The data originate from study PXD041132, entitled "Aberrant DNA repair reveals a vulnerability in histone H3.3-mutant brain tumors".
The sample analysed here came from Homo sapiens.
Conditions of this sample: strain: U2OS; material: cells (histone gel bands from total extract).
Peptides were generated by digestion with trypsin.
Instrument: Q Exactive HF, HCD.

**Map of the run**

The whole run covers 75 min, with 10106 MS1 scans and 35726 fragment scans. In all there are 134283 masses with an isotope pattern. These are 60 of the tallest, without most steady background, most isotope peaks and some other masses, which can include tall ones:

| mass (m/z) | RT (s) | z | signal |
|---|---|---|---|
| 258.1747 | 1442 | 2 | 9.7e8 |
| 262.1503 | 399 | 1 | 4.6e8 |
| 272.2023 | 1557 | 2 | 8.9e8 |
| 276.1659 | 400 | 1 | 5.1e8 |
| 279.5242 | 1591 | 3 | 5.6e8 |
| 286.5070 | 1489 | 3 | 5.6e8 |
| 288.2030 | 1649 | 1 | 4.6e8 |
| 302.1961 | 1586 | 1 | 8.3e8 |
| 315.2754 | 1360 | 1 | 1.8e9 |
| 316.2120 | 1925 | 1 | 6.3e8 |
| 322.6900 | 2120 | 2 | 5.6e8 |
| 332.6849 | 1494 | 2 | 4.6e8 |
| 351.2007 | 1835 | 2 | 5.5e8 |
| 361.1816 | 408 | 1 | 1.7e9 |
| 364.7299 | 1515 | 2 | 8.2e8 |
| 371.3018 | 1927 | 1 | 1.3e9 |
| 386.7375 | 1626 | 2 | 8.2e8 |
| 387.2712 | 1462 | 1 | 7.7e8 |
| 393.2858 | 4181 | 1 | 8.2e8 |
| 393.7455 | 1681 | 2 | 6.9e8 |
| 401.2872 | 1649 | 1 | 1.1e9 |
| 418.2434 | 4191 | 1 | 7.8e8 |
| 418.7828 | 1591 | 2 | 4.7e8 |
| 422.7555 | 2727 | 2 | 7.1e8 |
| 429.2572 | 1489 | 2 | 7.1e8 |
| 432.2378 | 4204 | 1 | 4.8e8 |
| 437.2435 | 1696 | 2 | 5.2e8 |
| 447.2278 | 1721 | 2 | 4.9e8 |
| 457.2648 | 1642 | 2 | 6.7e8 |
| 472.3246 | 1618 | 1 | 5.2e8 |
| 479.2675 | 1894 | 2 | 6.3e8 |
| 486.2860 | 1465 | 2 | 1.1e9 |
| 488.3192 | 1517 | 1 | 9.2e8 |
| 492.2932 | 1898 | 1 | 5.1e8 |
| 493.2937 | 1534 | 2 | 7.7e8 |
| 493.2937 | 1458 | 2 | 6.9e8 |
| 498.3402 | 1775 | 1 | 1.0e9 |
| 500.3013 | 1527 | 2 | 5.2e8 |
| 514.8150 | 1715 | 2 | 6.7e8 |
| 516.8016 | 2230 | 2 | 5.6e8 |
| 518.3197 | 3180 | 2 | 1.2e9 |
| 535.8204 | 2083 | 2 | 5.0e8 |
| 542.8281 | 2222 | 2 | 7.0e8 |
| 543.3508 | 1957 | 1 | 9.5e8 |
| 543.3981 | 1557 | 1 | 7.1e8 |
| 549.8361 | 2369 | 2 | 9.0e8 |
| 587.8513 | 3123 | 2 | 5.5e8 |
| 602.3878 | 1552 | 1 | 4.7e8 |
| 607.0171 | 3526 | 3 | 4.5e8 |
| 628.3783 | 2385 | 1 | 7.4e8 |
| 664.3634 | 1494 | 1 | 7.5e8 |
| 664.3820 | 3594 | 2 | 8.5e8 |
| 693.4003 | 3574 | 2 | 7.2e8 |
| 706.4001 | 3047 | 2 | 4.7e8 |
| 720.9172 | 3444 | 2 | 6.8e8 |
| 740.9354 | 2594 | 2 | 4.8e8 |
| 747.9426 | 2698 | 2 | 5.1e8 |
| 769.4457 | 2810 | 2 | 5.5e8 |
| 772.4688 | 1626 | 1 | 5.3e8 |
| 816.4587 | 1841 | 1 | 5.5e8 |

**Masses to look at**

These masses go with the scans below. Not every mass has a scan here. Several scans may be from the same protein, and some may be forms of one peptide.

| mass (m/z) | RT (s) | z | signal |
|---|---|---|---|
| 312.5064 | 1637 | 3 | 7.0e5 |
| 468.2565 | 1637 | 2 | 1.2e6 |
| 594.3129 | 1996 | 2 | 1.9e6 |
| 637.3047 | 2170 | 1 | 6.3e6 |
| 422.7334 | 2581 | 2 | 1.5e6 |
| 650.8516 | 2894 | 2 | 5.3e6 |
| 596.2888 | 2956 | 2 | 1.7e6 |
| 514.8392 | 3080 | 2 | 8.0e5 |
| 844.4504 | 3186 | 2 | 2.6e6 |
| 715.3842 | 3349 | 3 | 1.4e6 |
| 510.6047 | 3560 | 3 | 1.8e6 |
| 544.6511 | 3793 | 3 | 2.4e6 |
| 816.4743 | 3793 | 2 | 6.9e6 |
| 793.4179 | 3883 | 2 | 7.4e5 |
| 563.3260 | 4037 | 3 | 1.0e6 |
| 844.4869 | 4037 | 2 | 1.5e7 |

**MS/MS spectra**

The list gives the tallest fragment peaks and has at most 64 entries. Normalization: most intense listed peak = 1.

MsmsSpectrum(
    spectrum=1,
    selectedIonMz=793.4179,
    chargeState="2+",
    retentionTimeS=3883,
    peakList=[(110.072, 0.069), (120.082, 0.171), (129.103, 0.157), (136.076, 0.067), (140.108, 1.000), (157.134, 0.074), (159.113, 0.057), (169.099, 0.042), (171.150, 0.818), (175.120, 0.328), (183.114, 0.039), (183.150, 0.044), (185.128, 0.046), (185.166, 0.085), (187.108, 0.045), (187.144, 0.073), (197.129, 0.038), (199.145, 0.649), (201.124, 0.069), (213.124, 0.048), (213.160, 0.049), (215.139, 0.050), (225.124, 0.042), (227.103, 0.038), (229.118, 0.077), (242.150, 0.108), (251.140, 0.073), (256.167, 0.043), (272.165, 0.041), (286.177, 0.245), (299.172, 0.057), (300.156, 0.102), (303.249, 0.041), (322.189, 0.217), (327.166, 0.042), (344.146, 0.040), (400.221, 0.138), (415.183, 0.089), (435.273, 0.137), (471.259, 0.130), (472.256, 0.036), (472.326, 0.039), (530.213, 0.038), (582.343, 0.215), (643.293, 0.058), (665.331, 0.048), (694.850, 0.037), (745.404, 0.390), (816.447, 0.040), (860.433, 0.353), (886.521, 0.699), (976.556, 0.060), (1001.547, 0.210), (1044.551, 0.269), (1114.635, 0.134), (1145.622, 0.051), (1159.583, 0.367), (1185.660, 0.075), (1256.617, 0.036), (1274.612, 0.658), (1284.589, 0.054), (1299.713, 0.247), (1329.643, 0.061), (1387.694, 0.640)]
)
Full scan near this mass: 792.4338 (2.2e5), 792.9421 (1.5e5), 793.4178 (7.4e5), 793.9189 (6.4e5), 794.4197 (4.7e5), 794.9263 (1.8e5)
Identified fragments:
175.120 → y1
322.189 → y2
435.273 → y3
582.343 → y4
745.404 → y5
860.433 → y6
1044.551 → y7
1159.583 → y8
1274.612 → y9
1387.694 → y10
199.145 → b2
171.150 → a2
185.166 → int(VL-28)
201.124 → int(LD-28)
213.160 → int(VL)
229.118 → int(LD)
300.156 → int(DK(+56.03))
344.146 → int(LDD)
415.183 → int(DDK(+56.03))
530.213 → int(DDK(+56.03)D)
120.082 → F immonium
136.076 → Y immonium
Candidate sequences:
- VVLDDK(+56.03)DYFLFR: probable, 90%
From: 10 kDa heat shock protein, mitochondrial (HSPE1, P61604)

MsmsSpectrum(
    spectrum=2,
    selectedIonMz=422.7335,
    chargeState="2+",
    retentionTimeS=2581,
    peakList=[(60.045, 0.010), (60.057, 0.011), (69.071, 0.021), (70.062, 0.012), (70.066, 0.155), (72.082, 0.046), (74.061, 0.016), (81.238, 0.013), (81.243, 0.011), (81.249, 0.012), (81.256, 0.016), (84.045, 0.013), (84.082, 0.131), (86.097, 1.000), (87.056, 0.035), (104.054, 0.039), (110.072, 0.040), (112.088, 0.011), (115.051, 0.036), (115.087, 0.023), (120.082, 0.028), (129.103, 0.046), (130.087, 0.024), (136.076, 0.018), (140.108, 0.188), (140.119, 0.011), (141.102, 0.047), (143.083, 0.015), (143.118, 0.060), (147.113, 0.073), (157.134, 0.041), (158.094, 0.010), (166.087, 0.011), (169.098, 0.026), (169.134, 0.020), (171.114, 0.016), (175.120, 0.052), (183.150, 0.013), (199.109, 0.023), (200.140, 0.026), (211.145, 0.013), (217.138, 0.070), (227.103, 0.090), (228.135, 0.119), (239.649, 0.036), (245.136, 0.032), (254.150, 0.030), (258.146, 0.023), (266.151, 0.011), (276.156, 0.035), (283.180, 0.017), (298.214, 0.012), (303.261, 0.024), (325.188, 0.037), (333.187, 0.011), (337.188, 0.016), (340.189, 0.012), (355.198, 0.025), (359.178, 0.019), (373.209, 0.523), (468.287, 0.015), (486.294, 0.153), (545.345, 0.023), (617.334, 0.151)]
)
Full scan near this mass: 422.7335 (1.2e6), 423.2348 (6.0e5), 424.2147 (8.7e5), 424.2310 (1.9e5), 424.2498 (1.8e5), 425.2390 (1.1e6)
Identified fragments:
147.113 → y1
276.156 → y2
373.209 → y3
486.294 → y4
617.334 → y5
115.051 → b2
228.135 → b3
359.178 → b4
129.103 → y1-18
130.087 → y1-17
258.146 → y2-18
355.198 → y3-18
468.287 → y4-18
87.056 → a2
200.140 → a3
143.118 → int(GI-28)
171.114 → int(GI)
183.150 → int(LP-28)
199.109 → int(PE-28)
211.145 → int(LP)
227.103 → int(PE)
340.189 → int(LPE)
70.066 → P immonium
84.045 → E-18 immonium
84.082 → K-17 immonium
86.097 → L/I immonium
104.054 → M immonium
Candidate sequences:
- GGIMLPEK: confident, 99%
From: 10 kDa heat shock protein, mitochondrial (HSPE1, P61604)

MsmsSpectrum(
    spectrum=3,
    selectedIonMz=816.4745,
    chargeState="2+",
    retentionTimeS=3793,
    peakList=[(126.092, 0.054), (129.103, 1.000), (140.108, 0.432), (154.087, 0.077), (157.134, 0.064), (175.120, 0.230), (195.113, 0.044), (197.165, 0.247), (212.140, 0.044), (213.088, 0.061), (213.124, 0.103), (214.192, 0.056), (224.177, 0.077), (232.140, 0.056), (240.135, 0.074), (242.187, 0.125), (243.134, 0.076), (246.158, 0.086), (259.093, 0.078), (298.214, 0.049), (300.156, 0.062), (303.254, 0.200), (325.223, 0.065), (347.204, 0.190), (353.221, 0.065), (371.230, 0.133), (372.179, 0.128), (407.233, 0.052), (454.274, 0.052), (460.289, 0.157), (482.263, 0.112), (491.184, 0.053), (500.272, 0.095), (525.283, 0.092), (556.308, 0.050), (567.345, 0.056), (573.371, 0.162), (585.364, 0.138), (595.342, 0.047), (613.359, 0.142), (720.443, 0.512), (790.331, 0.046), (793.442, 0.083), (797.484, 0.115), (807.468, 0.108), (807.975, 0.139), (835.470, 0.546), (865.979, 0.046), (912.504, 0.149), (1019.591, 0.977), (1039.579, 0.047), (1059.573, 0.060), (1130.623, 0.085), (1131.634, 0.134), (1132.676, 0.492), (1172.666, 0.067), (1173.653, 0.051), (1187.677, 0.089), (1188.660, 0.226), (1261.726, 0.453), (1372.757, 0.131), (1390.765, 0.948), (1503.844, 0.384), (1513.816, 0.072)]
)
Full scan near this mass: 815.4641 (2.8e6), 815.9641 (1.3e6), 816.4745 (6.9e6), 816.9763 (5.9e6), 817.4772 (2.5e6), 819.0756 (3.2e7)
Identified fragments:
175.120 → y1
246.158 → y2
347.204 → y3
460.289 → y4
573.371 → y5
720.443 → y6
835.470 → y7
1019.591 → y8
1132.676 → y9
1261.726 → y10
1390.765 → y11
1503.844 → y12
242.187 → b2
371.230 → b3
500.272 → b4
613.359 → b5
797.484 → b6
912.504 → b7
1059.573 → b8
1172.666 → b9
1372.757 → y11-18
224.177 → b2-18
353.221 → b3-18
482.263 → b4-18
595.342 → b5-18
214.192 → a2
585.364 → a5
807.468 → p-18^2
243.134 → int(IE)
259.093 → int(EE)
298.214 → int(IK(+56.03))
300.156 → int(K(+56.03)D)
372.179 → int(IEE)
807.975 → p-18^2 13C
Candidate sequences:
- KIEEIK(+56.03)DFLLTAR: probable, 90%
From: Large ribosomal subunit protein eL38 (RPL38, P63173)

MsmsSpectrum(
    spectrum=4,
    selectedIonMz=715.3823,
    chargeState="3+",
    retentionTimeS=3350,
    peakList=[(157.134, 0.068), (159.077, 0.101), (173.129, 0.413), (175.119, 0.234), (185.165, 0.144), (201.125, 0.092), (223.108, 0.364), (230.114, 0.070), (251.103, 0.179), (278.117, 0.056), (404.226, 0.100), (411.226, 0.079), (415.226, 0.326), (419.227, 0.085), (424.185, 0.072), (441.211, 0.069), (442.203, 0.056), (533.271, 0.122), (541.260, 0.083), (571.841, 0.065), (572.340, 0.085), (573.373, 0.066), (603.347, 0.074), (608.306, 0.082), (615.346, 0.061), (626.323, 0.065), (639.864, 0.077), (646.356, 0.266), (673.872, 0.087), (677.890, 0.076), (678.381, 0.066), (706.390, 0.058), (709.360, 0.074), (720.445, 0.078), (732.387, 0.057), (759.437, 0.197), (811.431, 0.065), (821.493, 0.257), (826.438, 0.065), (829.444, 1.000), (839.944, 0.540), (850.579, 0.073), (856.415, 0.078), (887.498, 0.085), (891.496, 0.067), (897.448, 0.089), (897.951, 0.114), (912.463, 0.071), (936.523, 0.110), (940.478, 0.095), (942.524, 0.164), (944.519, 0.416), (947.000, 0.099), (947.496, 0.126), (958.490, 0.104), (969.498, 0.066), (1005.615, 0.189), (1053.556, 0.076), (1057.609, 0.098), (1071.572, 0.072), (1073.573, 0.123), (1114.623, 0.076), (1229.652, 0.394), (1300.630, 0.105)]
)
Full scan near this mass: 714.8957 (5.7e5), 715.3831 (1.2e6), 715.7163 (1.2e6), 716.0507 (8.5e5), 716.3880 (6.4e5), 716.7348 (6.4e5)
Identified fragments:
419.227 → y4
603.347 → y5
732.387 → y6
829.444 → y7
415.226 → y7^2
942.524 → y8
1073.573 → y9
159.077 → b2
230.114 → b3
958.490 → b10
1071.572 → b11
811.431 → y7-18
541.260 → b6-18
826.438 → b8-18
940.478 → b10-18
1053.556 → b11-18
411.226 → int(PEK(+56.03))
Candidate sequences:
- SAAETVTK(+56.03)GGIMLPEK(+56.03)SQGK: possible, 40%
- another sequence or form: possible, 60%
From: 10 kDa heat shock protein, mitochondrial (HSPE1, P61604), if the peptide is right

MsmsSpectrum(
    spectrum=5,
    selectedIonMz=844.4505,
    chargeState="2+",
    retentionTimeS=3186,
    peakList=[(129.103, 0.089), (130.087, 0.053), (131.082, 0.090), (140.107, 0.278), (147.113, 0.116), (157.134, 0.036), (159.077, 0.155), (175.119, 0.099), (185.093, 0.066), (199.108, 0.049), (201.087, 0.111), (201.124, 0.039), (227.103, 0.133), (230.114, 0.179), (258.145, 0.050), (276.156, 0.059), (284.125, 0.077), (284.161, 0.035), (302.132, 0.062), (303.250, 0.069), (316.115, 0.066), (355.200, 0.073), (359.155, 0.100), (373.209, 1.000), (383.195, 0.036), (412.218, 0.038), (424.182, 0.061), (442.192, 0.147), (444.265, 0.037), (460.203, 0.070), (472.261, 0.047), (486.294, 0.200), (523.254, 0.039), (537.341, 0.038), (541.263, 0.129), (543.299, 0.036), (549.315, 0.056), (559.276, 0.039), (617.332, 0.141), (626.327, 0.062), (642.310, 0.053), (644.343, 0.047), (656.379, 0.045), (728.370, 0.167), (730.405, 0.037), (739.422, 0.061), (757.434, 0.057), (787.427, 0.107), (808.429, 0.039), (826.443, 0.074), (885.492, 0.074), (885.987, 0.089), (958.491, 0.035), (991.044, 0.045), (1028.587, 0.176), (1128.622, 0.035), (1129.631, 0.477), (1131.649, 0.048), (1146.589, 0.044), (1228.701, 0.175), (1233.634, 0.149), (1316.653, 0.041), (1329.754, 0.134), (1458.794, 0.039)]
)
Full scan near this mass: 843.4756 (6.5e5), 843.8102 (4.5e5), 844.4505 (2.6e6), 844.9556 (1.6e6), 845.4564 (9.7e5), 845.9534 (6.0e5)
Against scan 2, this peptide measures about 843.43 Da heavier. Recurring here: that scan's y1, y2, y3, y4 and y5. Moved by the same mass: that scan's b2 to 958.491 (b10 here).
Identified fragments:
147.113 → y1
276.156 → y2
373.209 → y3
486.294 → y4
617.332 → y5
1028.587 → y9
1129.631 → y10
1228.701 → y11
1329.754 → y12
1458.794 → y13
159.077 → b2
230.114 → b3
359.155 → b4
460.203 → b5
559.276 → b6
958.491 → b10
129.103 → y1-18
130.087 → y1-17
258.145 → y2-18
355.200 → y3-18
656.379 → y12-18^2
442.192 → b5-18
541.263 → b6-18
642.310 → b7-18
826.443 → b8-18
131.082 → a2
199.108 → int(PE-28)
201.087 → int(AE)
201.124 → int(TV)
227.103 → int(PE)
Candidate sequences:
- SAAETVTK(+56.03)GGIMLPEK: probable, 90%
From: 10 kDa heat shock protein, mitochondrial (HSPE1, P61604)

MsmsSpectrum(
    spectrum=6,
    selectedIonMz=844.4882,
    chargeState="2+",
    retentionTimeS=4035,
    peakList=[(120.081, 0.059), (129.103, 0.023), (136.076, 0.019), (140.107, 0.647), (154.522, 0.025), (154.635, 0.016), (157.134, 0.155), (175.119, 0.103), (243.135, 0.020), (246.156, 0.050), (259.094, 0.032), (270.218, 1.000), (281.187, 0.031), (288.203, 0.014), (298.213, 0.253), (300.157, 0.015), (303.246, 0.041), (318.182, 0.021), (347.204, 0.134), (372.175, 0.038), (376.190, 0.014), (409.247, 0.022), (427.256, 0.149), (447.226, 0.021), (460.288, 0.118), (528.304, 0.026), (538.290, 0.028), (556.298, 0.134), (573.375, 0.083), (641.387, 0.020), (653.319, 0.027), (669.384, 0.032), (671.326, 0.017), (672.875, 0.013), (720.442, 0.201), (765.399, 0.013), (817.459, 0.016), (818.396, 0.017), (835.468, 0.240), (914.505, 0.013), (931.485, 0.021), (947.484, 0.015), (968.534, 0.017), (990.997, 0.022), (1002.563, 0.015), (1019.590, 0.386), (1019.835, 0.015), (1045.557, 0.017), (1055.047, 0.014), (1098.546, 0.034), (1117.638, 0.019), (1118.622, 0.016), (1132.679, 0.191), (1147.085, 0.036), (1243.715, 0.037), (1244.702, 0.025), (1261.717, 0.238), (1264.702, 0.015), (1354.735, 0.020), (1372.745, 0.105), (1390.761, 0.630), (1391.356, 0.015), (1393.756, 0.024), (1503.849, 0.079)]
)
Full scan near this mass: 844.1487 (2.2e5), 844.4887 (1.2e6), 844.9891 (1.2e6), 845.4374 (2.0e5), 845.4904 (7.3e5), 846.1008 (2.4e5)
Compared with scan 3, this peptide measures about 56.03 Da heavier. The peaks in common include scan 3's y5, y6, y7, y8, y9, y10, y11 and y12. Moved by the same mass: scan 3's b2 to 298.213, b3 to 427.256, b4 to 556.298, b5 to 669.384, b7 to 968.534.
Identified fragments:
175.119 → y1
246.156 → y2
347.204 → y3
460.288 → y4
573.375 → y5
720.442 → y6
835.468 → y7
1019.590 → y8
1132.679 → y9
1261.717 → y10
1390.761 → y11
1503.849 → y12
298.213 → b2
427.256 → b3
556.298 → b4
669.384 → b5
968.534 → b7
817.459 → y7-18
1002.563 → y8-17
1243.715 → y10-18
1244.702 → y10-17
1372.745 → y11-18
281.187 → b2-17
409.247 → b3-18
538.290 → b4-18
157.134 → a1
270.218 → a2
528.304 → a4
641.387 → a5
243.135 → int(IE)
259.094 → int(EE)
300.157 → int(K(+56.03)D)
372.175 → int(IEE)
376.190 → int(DFL)
447.226 → int(K(+56.03)DF)
120.081 → F immonium
Candidate sequences:
- K(+56.03)IEEIK(+56.03)DFLLTAR: probable, 90%
From: Large ribosomal subunit protein eL38 (RPL38, P63173)

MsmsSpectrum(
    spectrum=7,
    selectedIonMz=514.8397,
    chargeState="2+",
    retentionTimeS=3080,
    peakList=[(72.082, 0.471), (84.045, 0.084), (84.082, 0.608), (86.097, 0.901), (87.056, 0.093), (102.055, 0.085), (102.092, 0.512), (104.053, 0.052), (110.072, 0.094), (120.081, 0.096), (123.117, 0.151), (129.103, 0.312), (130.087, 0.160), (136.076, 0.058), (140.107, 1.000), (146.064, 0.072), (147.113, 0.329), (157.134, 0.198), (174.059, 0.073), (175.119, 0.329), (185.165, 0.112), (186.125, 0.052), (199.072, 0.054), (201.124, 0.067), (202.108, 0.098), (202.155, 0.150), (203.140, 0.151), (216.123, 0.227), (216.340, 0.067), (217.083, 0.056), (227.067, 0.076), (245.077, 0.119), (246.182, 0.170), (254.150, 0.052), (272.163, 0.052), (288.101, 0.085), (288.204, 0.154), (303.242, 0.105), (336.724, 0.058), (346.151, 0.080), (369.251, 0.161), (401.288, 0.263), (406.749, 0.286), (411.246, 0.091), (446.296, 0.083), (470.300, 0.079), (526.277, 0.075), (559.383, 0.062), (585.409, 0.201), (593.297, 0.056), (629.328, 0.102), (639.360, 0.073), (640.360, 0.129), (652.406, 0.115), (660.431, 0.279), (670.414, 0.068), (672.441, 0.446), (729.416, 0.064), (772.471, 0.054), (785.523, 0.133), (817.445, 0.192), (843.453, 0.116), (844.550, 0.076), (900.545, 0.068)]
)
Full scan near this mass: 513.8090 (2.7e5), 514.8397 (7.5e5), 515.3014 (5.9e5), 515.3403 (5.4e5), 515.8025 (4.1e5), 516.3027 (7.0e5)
Identified fragments:
147.113 → y1
246.182 → y2
446.296 → y4
559.383 → y5
660.431 → y6
844.550 → y7
369.251 → b2
470.300 → b3
670.414 → b5
129.103 → y1-18
130.087 → y1-17
652.406 → b5-18
157.134 → a1
72.082 → V immonium
84.082 → K-17 immonium
86.097 → L/I immonium
Candidate sequences:
- K(+56.03)K(+56.03)TLSLVK: probable, 90%
From: Endoplasmic reticulum-Golgi intermediate compartment protein 2 (ERGIC2, Q96RQ1)

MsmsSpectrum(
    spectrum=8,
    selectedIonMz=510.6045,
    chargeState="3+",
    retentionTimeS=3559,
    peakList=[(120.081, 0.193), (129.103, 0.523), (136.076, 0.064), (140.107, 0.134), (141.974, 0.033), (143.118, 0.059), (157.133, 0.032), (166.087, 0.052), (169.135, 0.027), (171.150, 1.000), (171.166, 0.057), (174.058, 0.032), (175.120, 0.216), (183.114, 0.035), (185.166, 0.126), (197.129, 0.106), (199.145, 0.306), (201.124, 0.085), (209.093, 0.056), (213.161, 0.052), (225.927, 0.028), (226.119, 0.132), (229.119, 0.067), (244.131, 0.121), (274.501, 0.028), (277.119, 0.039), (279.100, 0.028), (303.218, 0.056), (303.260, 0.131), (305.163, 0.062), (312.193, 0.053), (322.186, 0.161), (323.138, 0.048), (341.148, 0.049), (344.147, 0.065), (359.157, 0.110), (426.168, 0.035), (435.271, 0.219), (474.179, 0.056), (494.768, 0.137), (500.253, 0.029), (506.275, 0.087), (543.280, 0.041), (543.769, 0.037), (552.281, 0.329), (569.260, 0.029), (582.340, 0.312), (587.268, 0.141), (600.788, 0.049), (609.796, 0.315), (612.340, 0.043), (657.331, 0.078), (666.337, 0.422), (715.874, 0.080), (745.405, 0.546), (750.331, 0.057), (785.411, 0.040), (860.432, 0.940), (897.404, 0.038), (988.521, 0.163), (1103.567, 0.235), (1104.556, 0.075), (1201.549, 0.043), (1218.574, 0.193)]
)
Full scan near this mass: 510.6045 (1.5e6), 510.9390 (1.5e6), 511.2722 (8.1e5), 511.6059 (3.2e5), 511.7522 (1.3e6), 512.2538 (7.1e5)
Relative to scan 1, the neutral mass is about 56.03 Da lighter. Shared peaks include scan 1's b2, y1, y2, y3, y4, y5 and y6. Moved by the same mass: that scan's y7 to 988.521, y8 to 1103.567, y9 to 1218.574.
Identified fragments:
175.120 → y1
322.186 → y2
435.271 → y3
582.340 → y4
745.405 → y5
860.432 → y6
988.521 → y7
494.768 → y7^2
1103.567 → y8
552.281 → y8^2
1218.574 → y9
609.796 → y9^2
666.337 → y10^2
715.874 → y11^2
199.145 → b2
785.411 → b7
305.163 → y2-17
543.280 → y8-18^2
543.769 → y8-17^2
1201.549 → y9-17
600.788 → y9-18^2
657.331 → y10-18^2
171.150 → a2
185.166 → int(VL-28)
201.124 → int(LD-28)
213.161 → int(VL)
229.119 → int(LD)
244.131 → int(DK)
279.100 → int(DY)
344.147 → int(LDD)
359.157 → int(DDK)
426.168 → int(DYF)
120.081 → F immonium
136.076 → Y immonium
Candidate sequences:
- VVLDDKDYFLFR: confident, 99%
From: 10 kDa heat shock protein, mitochondrial (HSPE1, P61604)

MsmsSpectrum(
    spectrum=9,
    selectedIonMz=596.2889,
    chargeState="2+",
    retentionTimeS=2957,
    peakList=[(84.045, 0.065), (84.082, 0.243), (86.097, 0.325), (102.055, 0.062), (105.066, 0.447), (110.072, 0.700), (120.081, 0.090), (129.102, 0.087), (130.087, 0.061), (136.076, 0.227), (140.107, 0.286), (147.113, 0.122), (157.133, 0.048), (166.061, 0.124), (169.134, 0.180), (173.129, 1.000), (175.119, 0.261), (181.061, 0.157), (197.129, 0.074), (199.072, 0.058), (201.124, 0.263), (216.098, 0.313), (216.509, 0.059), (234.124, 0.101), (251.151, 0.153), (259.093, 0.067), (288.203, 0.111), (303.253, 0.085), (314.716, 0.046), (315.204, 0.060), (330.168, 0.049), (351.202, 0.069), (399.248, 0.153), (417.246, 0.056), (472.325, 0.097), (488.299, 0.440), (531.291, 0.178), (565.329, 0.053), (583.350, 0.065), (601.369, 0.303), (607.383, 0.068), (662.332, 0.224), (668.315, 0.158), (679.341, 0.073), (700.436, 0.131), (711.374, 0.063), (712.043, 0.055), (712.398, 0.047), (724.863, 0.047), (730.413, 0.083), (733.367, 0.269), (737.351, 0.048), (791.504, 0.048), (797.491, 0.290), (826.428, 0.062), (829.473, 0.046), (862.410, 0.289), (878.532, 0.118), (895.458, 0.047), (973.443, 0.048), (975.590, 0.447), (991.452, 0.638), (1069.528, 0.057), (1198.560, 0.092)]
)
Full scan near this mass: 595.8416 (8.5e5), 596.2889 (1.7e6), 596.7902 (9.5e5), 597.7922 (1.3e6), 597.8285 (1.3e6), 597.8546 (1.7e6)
Identified fragments:
175.119 → y1
288.203 → y2
417.246 → y3
531.291 → y4
662.332 → y5
733.367 → y6
862.410 → y7
991.452 → y8
201.124 → b2
330.168 → b3
973.443 → y8-18
173.129 → a2
84.045 → E-18 immonium
86.097 → L/I immonium
102.055 → E immonium
Candidate sequences:
- SIEEAMNEIR: confident, 99%
From: Sperm-associated antigen 7 (SPAG7, O75391)

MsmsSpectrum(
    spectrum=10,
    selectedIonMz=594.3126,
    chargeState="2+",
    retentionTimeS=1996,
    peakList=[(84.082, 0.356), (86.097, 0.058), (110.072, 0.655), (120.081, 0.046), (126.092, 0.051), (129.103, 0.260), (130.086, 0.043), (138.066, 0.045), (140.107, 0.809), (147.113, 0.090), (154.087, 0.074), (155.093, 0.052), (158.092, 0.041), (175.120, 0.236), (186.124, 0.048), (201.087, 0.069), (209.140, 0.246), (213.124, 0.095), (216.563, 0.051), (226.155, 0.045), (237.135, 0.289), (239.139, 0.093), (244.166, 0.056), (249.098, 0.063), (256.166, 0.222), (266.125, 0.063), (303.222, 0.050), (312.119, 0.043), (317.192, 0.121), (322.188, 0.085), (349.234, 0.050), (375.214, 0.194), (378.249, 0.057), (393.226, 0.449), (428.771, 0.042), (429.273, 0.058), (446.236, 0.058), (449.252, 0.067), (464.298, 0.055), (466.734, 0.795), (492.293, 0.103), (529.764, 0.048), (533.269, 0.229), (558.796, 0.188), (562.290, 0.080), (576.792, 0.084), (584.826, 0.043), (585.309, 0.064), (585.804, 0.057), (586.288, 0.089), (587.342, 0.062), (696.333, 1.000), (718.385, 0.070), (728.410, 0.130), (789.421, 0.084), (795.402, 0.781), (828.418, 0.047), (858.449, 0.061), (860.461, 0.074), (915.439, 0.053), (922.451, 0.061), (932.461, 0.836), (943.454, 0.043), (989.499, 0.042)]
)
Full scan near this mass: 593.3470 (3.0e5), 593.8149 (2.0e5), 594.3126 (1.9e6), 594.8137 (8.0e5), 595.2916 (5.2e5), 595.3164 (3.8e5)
Identified fragments:
175.120 → y1
317.192 → y3
446.236 → y4
533.269 → y5
696.333 → y6
795.402 → y7
932.461 → y8
466.734 → y8^2
558.796 → y9^2
256.166 → b2
393.226 → b3
492.293 → b4
158.092 → y1-17
915.439 → y8-17
239.139 → b2-17
375.214 → b3-18
464.298 → a4
585.309 → p-18^2
585.804 → p-17^2
201.087 → int(EA)
209.140 → int(HV-28)
237.135 → int(HV)
322.188 → int(K(+56.03)H)
110.072 → H immonium
Candidate sequences:
- AK(+56.03)HVYSEAAR: probable, 90%
From: N-acetylgalactosamine kinase (GALK2, Q01415)

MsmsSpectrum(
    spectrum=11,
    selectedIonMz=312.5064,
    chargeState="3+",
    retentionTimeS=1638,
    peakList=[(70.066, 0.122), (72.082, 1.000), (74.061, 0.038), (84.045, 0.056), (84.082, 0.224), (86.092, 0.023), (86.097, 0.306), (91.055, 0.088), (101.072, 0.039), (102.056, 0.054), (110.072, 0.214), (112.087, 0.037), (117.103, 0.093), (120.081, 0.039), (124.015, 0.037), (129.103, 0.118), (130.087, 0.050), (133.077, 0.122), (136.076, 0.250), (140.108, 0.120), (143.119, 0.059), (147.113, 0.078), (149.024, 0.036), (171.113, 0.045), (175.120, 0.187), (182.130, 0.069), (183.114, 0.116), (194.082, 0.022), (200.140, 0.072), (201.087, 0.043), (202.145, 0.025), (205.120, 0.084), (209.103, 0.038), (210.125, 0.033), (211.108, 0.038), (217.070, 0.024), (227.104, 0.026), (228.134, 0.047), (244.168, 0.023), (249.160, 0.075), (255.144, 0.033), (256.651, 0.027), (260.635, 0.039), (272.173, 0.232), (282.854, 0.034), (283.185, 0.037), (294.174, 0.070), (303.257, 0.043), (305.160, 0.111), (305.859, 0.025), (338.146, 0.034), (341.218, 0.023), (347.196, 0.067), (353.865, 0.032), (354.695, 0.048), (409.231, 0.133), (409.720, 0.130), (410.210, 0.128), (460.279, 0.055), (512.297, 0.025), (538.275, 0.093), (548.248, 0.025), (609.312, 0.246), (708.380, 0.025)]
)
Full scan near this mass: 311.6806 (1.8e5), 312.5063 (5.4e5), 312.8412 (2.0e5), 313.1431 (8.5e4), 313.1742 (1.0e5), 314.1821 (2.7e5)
Identified fragments:
175.120 → y1
272.173 → y2
409.231 → y3
205.120 → y3^2
538.275 → y4
609.312 → y5
305.160 → y5^2
708.380 → y6
354.695 → y6^2
228.134 → b2
255.144 → y2-17
260.635 → y4-18^2
409.720 → y7-18^2
410.210 → y7-17^2
210.125 → b2-18
211.108 → b2-17
200.140 → a2
143.119 → int(VA-28)
171.113 → int(VA)
201.087 → int(AE)
338.146 → int(AEH)
70.066 → P immonium
72.082 → V immonium
84.045 → E-18 immonium
101.072 → Q immonium
102.056 → E immonium
110.072 → H immonium
112.087 → R-17 immonium
Candidate sequences:
- VQVAEHPR: confident, 99%
From: N-acetylgalactosamine kinase (GALK2, Q01415)

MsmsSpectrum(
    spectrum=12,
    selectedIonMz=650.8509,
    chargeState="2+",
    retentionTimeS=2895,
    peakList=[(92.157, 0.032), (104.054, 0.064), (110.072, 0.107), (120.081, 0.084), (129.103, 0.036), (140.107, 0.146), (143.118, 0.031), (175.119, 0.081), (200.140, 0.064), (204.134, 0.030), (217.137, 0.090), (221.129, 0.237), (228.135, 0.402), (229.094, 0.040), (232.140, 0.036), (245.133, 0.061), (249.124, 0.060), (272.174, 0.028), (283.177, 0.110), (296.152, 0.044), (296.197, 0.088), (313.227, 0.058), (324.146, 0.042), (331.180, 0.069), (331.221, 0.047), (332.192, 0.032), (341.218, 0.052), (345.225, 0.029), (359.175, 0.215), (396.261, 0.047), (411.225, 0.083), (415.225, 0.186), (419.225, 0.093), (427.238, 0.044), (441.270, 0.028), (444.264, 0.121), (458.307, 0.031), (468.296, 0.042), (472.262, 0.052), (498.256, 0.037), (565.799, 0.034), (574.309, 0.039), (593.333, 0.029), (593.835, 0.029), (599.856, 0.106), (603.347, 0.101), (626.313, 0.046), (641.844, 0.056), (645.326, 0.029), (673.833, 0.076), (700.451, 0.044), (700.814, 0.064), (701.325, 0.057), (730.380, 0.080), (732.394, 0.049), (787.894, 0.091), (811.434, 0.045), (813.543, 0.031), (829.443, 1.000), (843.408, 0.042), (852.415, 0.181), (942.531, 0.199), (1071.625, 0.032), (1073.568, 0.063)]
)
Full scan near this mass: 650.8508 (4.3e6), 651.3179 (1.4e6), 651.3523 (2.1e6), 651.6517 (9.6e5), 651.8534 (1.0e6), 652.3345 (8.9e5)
Relative to scan 2, the neutral mass is about 456.23 Da heavier. The peaks in common include that scan's b3 and b4. Shifted by that mass: scan 2's y1 to 603.347 (y5 here), y2 to 732.394 (y6 here), y3 to 829.443 (y7 here), y4 to 942.531 (y8 here), y5 to 1073.568 (y9 here).
Identified fragments:
204.134 → y2
332.192 → y3
419.225 → y4
603.347 → y5
732.394 → y6
829.443 → y7
415.225 → y7^2
942.531 → y8
1073.568 → y9
593.835 → y10^2
228.135 → b3
359.175 → b4
472.262 → b5
129.103 → y1-18
811.434 → y7-18
200.140 → a3
331.180 → a4
444.264 → a5
641.844 → p-18^2
217.137 → int(IM-28)
245.133 → int(IM)
411.225 → int(PEK(+56.03))
498.256 → int(PEK(+56.03)S)
626.313 → int(PEK(+56.03)SQ)
104.054 → M immonium
Candidate sequences:
- GGIMLPEK(+56.03)SQGK: probable, 90%
From: 10 kDa heat shock protein, mitochondrial (HSPE1, P61604)

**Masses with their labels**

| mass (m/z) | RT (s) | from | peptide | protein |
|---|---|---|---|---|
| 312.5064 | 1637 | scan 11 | VQVAEHPR | GALK2 |
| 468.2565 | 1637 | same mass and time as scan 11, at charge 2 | VQVAEHPR | GALK2 |
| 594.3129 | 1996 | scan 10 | AK(+56.03)HVYSEAAR | GALK2 |
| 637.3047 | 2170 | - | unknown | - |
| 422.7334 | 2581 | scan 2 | GGIMLPEK | HSPE1 |
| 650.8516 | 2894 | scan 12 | GGIMLPEK(+56.03)SQGK | HSPE1 |
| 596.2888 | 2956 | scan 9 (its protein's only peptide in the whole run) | SIEEAMNEIR | SPAG7 (rests on one peptide) |
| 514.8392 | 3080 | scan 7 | K(+56.03)K(+56.03)TLSLVK | ERGIC2 |
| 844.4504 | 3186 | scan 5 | SAAETVTK(+56.03)GGIMLPEK | HSPE1 |
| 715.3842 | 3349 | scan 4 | SAAETVTK(+56.03)GGIMLPEK(+56.03)SQGK (only a guess) | HSPE1, if the peptide is right |
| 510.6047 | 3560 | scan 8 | VVLDDKDYFLFR | HSPE1 |
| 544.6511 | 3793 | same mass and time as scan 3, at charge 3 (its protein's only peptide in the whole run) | KIEEIK(+56.03)DFLLTAR | RPL38 (rests on one peptide) |
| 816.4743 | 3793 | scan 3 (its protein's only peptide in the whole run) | KIEEIK(+56.03)DFLLTAR | RPL38 (rests on one peptide) |
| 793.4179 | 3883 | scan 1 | VVLDDK(+56.03)DYFLFR | HSPE1 |
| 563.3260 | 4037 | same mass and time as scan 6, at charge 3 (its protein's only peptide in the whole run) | K(+56.03)IEEIK(+56.03)DFLLTAR | RPL38 (rests on one peptide) |
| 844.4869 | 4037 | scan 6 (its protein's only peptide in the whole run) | K(+56.03)IEEIK(+56.03)DFLLTAR | RPL38 (rests on one peptide) |

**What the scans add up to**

- Scans 1, 2, 5, 8 and 12: 4 peptides of 10 kDa heat shock protein, mitochondrial (HSPE1, P61604). These scans cover residues 21-40 and 81-92 of its 102 residues. Scan 4 may belong here too.
- Scans 10 and 11: 2 peptides of N-acetylgalactosamine kinase (GALK2, Q01415). These scans cover residues 11-18 and 332-341 of its 458 residues.